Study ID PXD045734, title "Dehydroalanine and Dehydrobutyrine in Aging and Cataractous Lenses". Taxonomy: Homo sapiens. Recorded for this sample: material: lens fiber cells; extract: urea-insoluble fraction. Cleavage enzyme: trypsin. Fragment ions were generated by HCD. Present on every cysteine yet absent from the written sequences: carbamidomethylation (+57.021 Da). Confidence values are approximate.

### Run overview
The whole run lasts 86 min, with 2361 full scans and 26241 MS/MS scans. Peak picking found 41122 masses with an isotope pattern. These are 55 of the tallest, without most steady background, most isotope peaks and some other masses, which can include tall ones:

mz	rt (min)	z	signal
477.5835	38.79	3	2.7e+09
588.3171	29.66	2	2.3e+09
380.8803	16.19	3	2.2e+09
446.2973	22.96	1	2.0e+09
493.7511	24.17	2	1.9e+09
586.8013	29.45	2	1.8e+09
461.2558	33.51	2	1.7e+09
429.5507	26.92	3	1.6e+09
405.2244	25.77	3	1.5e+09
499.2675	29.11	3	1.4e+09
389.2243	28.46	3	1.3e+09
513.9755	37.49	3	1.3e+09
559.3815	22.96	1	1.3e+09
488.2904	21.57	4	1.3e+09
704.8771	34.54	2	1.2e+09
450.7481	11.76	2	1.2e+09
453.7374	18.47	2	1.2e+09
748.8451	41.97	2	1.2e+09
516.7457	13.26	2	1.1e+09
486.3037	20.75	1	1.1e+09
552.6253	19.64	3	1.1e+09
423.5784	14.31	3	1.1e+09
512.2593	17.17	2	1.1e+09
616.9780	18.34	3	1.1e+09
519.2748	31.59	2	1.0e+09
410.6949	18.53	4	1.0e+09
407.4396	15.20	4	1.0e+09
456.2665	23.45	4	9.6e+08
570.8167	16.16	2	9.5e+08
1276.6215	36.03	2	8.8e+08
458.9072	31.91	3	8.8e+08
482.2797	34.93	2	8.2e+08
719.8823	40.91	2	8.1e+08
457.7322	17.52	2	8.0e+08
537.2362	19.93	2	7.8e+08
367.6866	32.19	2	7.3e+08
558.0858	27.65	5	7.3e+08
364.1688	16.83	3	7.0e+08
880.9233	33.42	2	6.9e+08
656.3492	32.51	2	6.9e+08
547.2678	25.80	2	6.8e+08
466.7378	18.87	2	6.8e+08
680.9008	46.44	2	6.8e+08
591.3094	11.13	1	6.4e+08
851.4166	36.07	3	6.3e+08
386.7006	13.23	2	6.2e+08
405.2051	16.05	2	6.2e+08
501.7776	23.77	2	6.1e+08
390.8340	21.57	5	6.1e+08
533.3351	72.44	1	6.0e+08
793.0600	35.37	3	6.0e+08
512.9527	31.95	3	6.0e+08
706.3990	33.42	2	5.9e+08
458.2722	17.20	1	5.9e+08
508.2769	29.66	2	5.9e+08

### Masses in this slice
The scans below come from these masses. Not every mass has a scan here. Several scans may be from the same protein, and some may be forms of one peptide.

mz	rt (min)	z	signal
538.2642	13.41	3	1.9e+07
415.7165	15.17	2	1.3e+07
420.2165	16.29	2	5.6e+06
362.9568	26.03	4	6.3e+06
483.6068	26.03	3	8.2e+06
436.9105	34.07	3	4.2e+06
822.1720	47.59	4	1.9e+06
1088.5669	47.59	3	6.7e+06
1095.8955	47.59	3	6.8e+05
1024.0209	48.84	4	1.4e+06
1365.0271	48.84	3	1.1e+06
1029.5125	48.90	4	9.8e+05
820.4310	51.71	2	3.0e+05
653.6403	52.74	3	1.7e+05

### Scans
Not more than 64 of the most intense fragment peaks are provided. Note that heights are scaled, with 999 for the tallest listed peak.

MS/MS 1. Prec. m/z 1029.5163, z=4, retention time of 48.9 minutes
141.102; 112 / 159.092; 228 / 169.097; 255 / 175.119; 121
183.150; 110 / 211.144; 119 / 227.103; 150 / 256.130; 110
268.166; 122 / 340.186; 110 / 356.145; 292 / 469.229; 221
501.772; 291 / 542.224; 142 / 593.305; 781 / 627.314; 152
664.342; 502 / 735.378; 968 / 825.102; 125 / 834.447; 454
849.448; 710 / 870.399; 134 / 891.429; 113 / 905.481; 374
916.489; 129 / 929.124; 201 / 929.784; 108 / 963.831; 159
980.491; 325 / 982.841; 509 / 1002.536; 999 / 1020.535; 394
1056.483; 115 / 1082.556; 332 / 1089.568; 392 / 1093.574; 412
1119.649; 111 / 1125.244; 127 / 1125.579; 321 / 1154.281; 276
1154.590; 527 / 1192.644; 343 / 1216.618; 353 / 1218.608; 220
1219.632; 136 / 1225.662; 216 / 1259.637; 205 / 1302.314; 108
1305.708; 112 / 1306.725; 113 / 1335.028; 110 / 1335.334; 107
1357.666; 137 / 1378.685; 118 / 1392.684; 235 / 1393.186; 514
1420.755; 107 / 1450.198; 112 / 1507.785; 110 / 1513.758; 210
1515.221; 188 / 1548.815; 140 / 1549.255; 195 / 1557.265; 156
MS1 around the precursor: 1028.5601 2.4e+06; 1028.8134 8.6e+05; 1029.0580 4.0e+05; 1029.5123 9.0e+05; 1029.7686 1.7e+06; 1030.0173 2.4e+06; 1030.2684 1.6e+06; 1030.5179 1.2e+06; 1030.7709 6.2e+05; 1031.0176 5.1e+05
Peptide: no peptide assigned

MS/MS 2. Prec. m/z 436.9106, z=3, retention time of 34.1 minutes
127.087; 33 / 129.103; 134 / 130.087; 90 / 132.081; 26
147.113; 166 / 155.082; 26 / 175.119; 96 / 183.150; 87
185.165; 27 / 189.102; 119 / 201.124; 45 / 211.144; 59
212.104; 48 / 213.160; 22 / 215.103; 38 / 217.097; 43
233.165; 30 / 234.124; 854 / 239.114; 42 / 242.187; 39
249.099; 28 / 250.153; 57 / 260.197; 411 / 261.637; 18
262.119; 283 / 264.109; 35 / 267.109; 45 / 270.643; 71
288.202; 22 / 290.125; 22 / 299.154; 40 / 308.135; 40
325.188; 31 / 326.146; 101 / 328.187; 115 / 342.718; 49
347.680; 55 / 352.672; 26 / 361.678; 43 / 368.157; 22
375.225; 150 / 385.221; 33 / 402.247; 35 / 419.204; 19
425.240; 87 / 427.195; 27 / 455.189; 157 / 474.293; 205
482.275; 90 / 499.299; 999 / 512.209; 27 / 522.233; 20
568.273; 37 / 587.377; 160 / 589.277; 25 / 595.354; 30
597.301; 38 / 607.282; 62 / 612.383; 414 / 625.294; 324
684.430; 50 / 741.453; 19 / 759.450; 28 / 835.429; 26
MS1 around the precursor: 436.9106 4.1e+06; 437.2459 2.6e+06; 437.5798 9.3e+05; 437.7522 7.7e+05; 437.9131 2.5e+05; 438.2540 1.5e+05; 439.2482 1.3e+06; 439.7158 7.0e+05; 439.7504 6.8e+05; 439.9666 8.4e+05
Peptide: STHELGPLVDLK (high, 99%)
Source protein: Neuronal cell adhesion molecule (NRCAM, Q92823)
Assignments:
147.113 → y1
260.197 → y2
375.225 → y3
474.293 → y4
587.377 → y5
684.430 → y6
342.718 → y6 2+
741.453 → y7
326.146 → b3
455.189 → b4
568.273 → b5
625.294 → b6
361.678 → b7 2+
835.429 → b8
129.103 → y1-H2O
130.087 → y1-NH3
242.187 → y2-H2O
308.135 → b3-H2O
607.282 → b6-H2O
352.672 → b7-H2O 2+
427.195 → a4
597.301 → a6
328.187 → internal LVD
368.157 → internal THE
425.240 → internal PLVD

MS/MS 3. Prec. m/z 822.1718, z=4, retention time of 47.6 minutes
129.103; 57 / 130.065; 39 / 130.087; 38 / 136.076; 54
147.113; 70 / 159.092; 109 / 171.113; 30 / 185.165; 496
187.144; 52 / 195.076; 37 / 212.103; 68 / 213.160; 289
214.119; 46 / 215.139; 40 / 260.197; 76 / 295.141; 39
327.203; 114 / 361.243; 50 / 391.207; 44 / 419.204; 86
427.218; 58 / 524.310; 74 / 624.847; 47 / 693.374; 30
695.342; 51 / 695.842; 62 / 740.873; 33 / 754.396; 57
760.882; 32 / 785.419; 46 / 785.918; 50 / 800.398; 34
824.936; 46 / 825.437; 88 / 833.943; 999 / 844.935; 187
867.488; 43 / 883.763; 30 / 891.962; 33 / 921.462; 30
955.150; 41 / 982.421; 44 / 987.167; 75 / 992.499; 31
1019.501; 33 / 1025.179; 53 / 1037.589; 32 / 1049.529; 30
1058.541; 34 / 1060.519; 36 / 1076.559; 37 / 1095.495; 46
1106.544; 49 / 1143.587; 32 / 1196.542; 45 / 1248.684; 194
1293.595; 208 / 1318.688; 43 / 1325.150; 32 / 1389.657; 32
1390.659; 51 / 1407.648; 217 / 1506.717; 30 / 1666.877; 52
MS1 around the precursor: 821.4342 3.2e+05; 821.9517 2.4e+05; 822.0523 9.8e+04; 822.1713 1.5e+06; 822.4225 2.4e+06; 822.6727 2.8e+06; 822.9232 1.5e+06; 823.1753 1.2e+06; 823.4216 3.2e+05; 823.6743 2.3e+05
Peptide: IVNPTLDSLTLEWDPPSHPNGILTEYTLK with a sodium ion in place of a proton (+21.982 Da); the site is not settled (fairly high, 90%)
Source protein: Neuronal cell adhesion molecule (NRCAM, Q92823)
Assignments:
147.113 → y1
260.197 → y2
361.243 → y3
524.310 → y4
754.396 → y6
867.488 → y7
1037.589 → y9
1248.684 → y11
624.847 → y11 2+
693.374 → y12 2+
785.419 → y14 2+
1666.877 → y15
833.943 → y15 2+
987.167 → y26 3+
1025.179 → y27 3+
213.160 → b2
327.203 → b3
1318.688 → b12
1019.501 → b18 2+
129.103 → y1-H2O
130.087 → y1-NH3
824.936 → y15-H2O 2+
825.437 → y15-NH3 2+
185.165 → a2
171.113 → internal GI
187.144 → internal TL-CO
212.103 → internal NP
214.119 → internal VN
215.139 → internal TL
419.204 → internal PPSH
427.218 → internal PTLD
136.076 → imm(Y)
159.092 → imm(W)
785.918 → y14 2+ 13C

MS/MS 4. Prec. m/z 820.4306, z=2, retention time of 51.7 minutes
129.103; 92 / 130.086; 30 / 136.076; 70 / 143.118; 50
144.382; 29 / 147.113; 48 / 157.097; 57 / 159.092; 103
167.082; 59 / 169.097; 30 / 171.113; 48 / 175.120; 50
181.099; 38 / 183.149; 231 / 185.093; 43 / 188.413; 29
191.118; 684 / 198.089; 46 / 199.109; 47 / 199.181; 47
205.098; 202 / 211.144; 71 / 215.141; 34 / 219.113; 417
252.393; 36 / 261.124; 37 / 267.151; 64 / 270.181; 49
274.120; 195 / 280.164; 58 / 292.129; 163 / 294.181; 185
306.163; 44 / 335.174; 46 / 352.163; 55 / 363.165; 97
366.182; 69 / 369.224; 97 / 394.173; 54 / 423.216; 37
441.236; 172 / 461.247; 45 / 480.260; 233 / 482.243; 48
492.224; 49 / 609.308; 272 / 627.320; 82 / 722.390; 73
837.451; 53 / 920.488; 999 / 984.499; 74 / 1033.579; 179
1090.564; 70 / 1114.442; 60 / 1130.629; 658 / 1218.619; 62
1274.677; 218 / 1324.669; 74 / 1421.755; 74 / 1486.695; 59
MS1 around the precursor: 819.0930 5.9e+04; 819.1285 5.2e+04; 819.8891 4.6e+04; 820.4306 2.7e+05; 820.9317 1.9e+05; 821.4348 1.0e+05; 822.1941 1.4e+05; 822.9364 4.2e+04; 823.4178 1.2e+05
Peptide: AFFGSPLPTIEWFK (high, 99%)
Source protein: Neuronal cell adhesion molecule (NRCAM, Q92823)
Assignments:
147.113 → y1
294.181 → y2
480.260 → y3
609.308 → y4
722.390 → y5
920.488 → y7
1033.579 → y8
1130.629 → y9
1274.677 → y11
1421.755 → y12
219.113 → b2
366.182 → b3
129.103 → y1-H2O
130.086 → y1-NH3
492.224 → b5-H2O
191.118 → a2
157.097 → internal SP-CO
167.082 → internal SP-H2O
171.113 → internal PT-CO
181.099 → internal PT-H2O
183.149 → internal PL-CO
185.093 → internal SP
199.109 → internal PT
205.098 → internal FG
211.144 → internal PL
215.141 → internal TI
274.120 → internal FGS-H2O
292.129 → internal FGS
441.236 → internal PTIE
159.092 → imm(W)

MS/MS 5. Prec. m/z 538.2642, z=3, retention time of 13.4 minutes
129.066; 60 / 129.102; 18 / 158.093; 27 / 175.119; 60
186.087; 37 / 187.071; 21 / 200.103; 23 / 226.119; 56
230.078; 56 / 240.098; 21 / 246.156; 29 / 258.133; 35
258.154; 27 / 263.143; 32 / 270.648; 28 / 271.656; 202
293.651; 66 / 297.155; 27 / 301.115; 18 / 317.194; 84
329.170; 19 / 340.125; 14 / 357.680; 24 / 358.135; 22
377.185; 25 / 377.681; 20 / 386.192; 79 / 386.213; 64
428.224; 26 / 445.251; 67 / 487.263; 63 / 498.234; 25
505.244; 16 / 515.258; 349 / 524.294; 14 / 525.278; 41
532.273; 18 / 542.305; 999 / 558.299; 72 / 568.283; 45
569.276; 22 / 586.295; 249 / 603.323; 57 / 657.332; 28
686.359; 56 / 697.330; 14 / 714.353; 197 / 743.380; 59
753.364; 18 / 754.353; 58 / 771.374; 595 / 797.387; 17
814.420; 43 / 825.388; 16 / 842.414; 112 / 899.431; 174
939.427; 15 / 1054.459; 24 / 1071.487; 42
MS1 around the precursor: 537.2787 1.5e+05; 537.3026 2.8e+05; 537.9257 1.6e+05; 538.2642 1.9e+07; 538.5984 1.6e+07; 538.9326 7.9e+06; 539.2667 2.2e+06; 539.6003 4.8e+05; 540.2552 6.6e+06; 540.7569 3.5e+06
Peptide: no reliable match

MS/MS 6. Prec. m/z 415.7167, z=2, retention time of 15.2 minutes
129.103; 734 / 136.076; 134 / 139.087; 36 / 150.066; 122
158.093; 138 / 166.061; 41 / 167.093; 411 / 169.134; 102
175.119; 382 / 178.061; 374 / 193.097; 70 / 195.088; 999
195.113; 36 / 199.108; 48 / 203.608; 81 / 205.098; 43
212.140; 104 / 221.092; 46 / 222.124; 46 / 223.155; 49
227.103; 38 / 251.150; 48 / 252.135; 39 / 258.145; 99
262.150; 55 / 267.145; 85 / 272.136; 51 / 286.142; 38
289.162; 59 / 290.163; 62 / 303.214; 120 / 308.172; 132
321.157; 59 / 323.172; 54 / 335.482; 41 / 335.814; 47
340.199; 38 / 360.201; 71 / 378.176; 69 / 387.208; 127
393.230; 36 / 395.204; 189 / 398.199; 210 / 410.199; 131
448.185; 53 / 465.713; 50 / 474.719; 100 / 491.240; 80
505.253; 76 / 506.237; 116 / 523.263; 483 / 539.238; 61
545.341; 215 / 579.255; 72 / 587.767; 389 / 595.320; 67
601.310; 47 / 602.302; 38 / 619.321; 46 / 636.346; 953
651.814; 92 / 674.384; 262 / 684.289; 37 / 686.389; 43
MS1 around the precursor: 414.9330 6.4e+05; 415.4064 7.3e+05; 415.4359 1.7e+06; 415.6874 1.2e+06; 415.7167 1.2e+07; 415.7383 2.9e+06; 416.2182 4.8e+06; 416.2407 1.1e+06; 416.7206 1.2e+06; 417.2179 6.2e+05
Peptide: GHLQGYR (high, 99%)
Source protein: Neuronal cell adhesion molecule (NRCAM, Q92823)
Assignments:
175.119 → y1
395.204 → y3
523.263 → y4
636.346 → y5
387.208 → y6 2+
195.088 → b2
308.172 → b3
158.093 → y1-NH3
321.157 → y2-NH3
378.176 → y3-NH3
505.253 → y4-H2O
506.237 → y4-NH3
619.321 → y5-NH3
290.163 → b3-H2O
167.093 → a2
193.097 → internal GY-CO
221.092 → internal GY
223.155 → internal HL-CO
251.150 → internal HL
136.076 → imm(Y)

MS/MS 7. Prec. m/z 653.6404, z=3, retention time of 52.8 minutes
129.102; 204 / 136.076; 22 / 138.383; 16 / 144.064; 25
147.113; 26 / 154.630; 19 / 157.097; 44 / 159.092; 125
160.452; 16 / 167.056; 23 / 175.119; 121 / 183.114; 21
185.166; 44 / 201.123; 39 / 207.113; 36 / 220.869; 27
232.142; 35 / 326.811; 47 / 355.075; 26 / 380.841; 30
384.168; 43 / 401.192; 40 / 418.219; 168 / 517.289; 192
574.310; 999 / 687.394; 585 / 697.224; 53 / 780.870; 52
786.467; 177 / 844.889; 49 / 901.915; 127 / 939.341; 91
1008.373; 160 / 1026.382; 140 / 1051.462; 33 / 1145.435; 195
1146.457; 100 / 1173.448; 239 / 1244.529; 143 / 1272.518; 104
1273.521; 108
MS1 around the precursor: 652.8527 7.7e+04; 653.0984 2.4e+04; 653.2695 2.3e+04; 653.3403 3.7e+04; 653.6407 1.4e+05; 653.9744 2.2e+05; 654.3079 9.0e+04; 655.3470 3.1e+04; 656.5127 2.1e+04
Peptide: GVNECDIESFVLGVWGR + a sodium ion in place of a proton (+21.982 Da) (site open) (fairly high, 90%)
Source protein: Tubulointerstitial nephritis antigen-like (TINAGL1, Q9GZM7)
Assignments:
175.119 → y1
232.142 → y2
418.219 → y3
517.289 → y4
574.310 → y5
687.394 → y6
786.467 → y7
844.889 → y14 2+
901.915 → y15 2+
157.097 → b2
697.224 → b6
939.341 → b8
1026.382 → b9
1173.448 → b10
1272.518 → b11
401.192 → y3-NH3
1008.373 → b9-H2O
129.102 → a2
1244.529 → a11
159.092 → imm(W)
1273.521 → b11 13C

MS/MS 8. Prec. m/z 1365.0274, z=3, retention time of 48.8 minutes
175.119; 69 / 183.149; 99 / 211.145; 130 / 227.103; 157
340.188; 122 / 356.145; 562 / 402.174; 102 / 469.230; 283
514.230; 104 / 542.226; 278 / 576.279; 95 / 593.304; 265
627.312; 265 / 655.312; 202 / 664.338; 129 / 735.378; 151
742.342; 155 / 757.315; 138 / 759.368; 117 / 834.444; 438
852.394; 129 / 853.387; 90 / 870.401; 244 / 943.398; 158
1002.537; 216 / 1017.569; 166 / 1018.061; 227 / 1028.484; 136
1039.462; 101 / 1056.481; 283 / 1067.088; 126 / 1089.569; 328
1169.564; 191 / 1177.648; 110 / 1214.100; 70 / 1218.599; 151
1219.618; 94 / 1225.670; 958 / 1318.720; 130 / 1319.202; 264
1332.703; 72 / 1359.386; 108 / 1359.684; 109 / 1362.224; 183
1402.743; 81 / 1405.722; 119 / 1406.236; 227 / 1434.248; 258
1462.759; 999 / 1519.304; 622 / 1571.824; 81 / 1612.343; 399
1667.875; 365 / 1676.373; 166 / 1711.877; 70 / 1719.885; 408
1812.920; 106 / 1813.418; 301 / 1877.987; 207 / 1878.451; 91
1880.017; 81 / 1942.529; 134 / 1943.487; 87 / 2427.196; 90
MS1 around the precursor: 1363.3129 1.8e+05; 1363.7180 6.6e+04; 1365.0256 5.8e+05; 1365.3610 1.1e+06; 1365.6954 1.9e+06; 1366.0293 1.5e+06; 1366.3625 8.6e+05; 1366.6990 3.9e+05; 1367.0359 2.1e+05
Peptide: LPEEWSQWLGGSSWPGYVRPLPPAAIESPAVAAPAYSR (high, 98%)
Source protein: Heat shock protein beta-1 (HSPB1, P04792)
Assignments:
175.119 → y1
593.304 → y5
664.338 → y6
735.378 → y7
834.444 → y8
1002.537 → y10
1089.569 → y11
1218.599 → y12
1402.743 → y14
1667.875 → y17
1017.569 → y20 2+
1067.088 → y21 2+
1225.670 → y24 2+
1318.720 → y25 2+
1362.224 → y26 2+
1405.722 → y27 2+
1434.248 → y28 2+
1462.759 → y29 2+
1519.304 → y30 2+
1612.343 → y31 2+
1676.373 → y32 2+
1719.885 → y33 2+
1812.920 → y34 2+
211.145 → b2
340.188 → b3
469.230 → b4
655.312 → b5
742.342 → b6
870.401 → b7
1056.481 → b8
1169.564 → b9
576.279 → y5-NH3
852.394 → b7-H2O
1039.462 → b8-NH3
183.149 → a2
627.312 → a5
1028.484 → a8
227.103 → internal PE
356.145 → internal PEE
542.226 → internal PEEW
757.315 → internal PEEWSQ
1813.418 → y34 2+ 13C

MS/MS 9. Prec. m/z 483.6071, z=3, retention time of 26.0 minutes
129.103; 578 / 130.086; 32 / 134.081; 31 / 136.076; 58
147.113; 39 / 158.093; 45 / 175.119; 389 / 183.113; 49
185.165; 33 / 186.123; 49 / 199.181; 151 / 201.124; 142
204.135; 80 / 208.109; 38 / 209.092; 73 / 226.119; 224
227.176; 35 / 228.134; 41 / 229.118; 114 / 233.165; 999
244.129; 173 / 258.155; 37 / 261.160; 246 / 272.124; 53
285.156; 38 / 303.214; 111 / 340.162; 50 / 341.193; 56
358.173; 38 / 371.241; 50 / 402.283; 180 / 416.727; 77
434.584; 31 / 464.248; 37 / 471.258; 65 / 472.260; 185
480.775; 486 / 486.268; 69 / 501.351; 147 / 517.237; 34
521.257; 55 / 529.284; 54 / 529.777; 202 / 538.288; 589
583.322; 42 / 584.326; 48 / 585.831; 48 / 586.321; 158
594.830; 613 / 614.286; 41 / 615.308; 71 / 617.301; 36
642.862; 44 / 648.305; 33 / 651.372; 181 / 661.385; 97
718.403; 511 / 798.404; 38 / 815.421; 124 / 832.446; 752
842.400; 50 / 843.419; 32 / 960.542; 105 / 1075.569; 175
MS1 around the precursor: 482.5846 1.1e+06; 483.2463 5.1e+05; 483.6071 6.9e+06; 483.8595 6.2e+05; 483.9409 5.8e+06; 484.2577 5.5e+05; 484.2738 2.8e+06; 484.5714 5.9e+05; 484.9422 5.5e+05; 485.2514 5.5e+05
Peptide: FLIDKNGCVVKR (high, 99%)
Source protein: Phospholipid hydroperoxide glutathione peroxidase GPX4 (GPX4, P36969)
Assignments:
175.119 → y1
303.214 → y2
402.283 → y3
501.351 → y4
661.385 → y5
718.403 → y6
832.446 → y7
416.727 → y7 2+
960.542 → y8
480.775 → y8 2+
1075.569 → y9
538.288 → y9 2+
594.830 → y10 2+
651.372 → y11 2+
434.584 → y11 3+
261.160 → b2
158.093 → y1-NH3
815.421 → y7-NH3
472.260 → y8-NH3 2+
529.284 → y9-H2O 2+
529.777 → y9-NH3 2+
585.831 → y10-H2O 2+
586.321 → y10-NH3 2+
642.862 → y11-NH3 2+
471.258 → b4-H2O
233.165 → a2
199.181 → internal LI-CO
201.124 → internal ID-CO
227.176 → internal LI
229.118 → internal ID
244.129 → internal DK
358.173 → internal DKN

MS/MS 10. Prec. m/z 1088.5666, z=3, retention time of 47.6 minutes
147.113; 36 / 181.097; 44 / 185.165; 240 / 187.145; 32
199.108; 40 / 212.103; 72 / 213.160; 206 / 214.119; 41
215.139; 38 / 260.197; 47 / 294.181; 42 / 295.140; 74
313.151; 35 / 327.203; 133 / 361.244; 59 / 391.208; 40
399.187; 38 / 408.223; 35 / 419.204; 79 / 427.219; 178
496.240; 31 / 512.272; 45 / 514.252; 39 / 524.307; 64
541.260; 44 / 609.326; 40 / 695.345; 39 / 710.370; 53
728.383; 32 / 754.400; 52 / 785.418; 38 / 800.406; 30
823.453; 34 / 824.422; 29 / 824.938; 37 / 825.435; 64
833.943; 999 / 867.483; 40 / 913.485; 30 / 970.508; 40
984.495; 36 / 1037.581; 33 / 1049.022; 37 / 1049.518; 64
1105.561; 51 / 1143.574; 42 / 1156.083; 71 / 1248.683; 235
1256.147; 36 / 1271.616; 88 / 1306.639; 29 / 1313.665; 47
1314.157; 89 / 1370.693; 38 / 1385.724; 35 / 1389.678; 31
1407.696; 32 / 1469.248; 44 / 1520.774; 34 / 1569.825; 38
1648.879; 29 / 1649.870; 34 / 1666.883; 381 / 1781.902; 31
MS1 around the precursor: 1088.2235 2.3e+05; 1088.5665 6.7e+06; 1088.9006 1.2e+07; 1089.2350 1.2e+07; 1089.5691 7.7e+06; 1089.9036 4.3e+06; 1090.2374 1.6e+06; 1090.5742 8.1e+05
Compared with scan 3, this peptide measures about 21.98 Da lighter. Recurring here: scan 3's y4, y6, y7, y9, y11, y14 2+, y15 and y15 2+.
Peptide: IVNPTLDSLTLEWDPPSHPNGILTEYTLK (high, 99%)
Source protein: Neuronal cell adhesion molecule (NRCAM, Q92823)
Assignments:
147.113 → y1
260.197 → y2
361.244 → y3
524.307 → y4
754.400 → y6
867.483 → y7
1037.581 → y9
1248.683 → y11
1569.825 → y14
785.418 → y14 2+
1666.883 → y15
833.943 → y15 2+
1781.902 → y16
984.495 → y17 2+
1049.022 → y18 2+
1105.561 → y19 2+
1156.083 → y20 2+
1256.147 → y22 2+
1313.665 → y23 2+
1469.248 → y26 2+
213.160 → b2
327.203 → b3
1370.693 → b25 2+
728.383 → y13-NH3 2+
1648.879 → y15-H2O
824.938 → y15-H2O 2+
825.435 → y15-NH3 2+
185.165 → a2
181.097 → internal PT-H2O
187.145 → internal TL-CO
199.108 → internal PT
212.103 → internal NP
214.119 → internal VN
215.139 → internal TL
295.140 → internal NPT-H2O
313.151 → internal NPT
419.204 → internal PPSH
427.219 → internal PTLD
514.252 → internal PTLDS
1049.518 → y18 2+ 13C
1314.157 → y23 2+ 13C
1649.870 → y15-H2O 13C

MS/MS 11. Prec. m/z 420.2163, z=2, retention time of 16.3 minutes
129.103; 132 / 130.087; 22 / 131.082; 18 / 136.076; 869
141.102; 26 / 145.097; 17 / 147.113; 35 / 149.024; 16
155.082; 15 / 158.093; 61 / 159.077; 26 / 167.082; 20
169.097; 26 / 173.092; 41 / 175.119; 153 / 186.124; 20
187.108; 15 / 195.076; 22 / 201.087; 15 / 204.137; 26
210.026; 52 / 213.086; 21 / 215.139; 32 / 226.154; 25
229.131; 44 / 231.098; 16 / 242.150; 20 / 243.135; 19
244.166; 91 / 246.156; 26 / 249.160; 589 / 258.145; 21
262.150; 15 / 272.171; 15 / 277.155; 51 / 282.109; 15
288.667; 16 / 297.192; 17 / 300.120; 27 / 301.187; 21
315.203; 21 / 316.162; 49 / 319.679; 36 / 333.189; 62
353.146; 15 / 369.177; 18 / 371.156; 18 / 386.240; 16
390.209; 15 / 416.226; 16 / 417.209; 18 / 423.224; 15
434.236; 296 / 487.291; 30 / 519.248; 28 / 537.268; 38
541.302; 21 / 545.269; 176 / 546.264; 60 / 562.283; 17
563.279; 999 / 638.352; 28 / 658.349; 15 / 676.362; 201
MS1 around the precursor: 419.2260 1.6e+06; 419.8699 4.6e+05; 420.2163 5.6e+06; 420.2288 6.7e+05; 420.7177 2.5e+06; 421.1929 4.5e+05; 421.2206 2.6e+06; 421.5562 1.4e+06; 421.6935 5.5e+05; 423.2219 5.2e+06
Peptide: YIETSAR (high, 99%)
Source protein: Ras-related protein Rab-39B (RAB39B, Q96DA2)
Assignments:
175.119 → y1
246.156 → y2
333.189 → y3
434.236 → y4
563.279 → y5
676.362 → y6
277.155 → b2
158.093 → y1-NH3
229.131 → y2-NH3
316.162 → y3-NH3
416.226 → y4-H2O
417.209 → y4-NH3
545.269 → y5-H2O
658.349 → y6-H2O
249.160 → a2
131.082 → internal SA-CO
159.077 → internal SA
213.086 → internal ET-H2O
215.139 → internal IE-CO
231.098 → internal ET
243.135 → internal IE
136.076 → imm(Y)

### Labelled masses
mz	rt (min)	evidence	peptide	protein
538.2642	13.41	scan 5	unknown	-
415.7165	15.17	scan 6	GHLQGYR	NRCAM
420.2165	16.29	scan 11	YIETSAR	RAB39B
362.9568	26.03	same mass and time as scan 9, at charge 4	FLIDKNGCVVKR	GPX4
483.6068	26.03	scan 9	FLIDKNGCVVKR	GPX4
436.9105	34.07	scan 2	STHELGPLVDLK	NRCAM
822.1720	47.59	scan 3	IVNPTLDSLTLEWDPPSHPNGILTEYTLK with a sodium ion in place of a proton (+21.982 Da) (unlocalised)	NRCAM
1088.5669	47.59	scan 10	IVNPTLDSLTLEWDPPSHPNGILTEYTLK	NRCAM
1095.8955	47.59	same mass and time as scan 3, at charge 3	IVNPTLDSLTLEWDPPSHPNGILTEYTLK + a sodium ion in place of a proton (+21.982 Da) (site open)	NRCAM
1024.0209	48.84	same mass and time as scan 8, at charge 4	LPEEWSQWLGGSSWPGYVRPLPPAAIESPAVAAPAYSR	HSPB1
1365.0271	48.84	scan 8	LPEEWSQWLGGSSWPGYVRPLPPAAIESPAVAAPAYSR	HSPB1
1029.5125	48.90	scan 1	unknown	-
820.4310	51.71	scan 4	AFFGSPLPTIEWFK	NRCAM
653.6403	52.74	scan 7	GVNECDIESFVLGVWGR and a sodium ion in place of a proton (+21.982 Da), position not fixed by the fragments	TINAGL1

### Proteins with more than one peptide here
- Scans 2, 3, 4, 6 and 10: 4 peptides of Neuronal cell adhesion molecule (NRCAM, Q92823). These scans cover residues 477-490, 876-882, 960-988 and 994-1005 of its 1304 residues.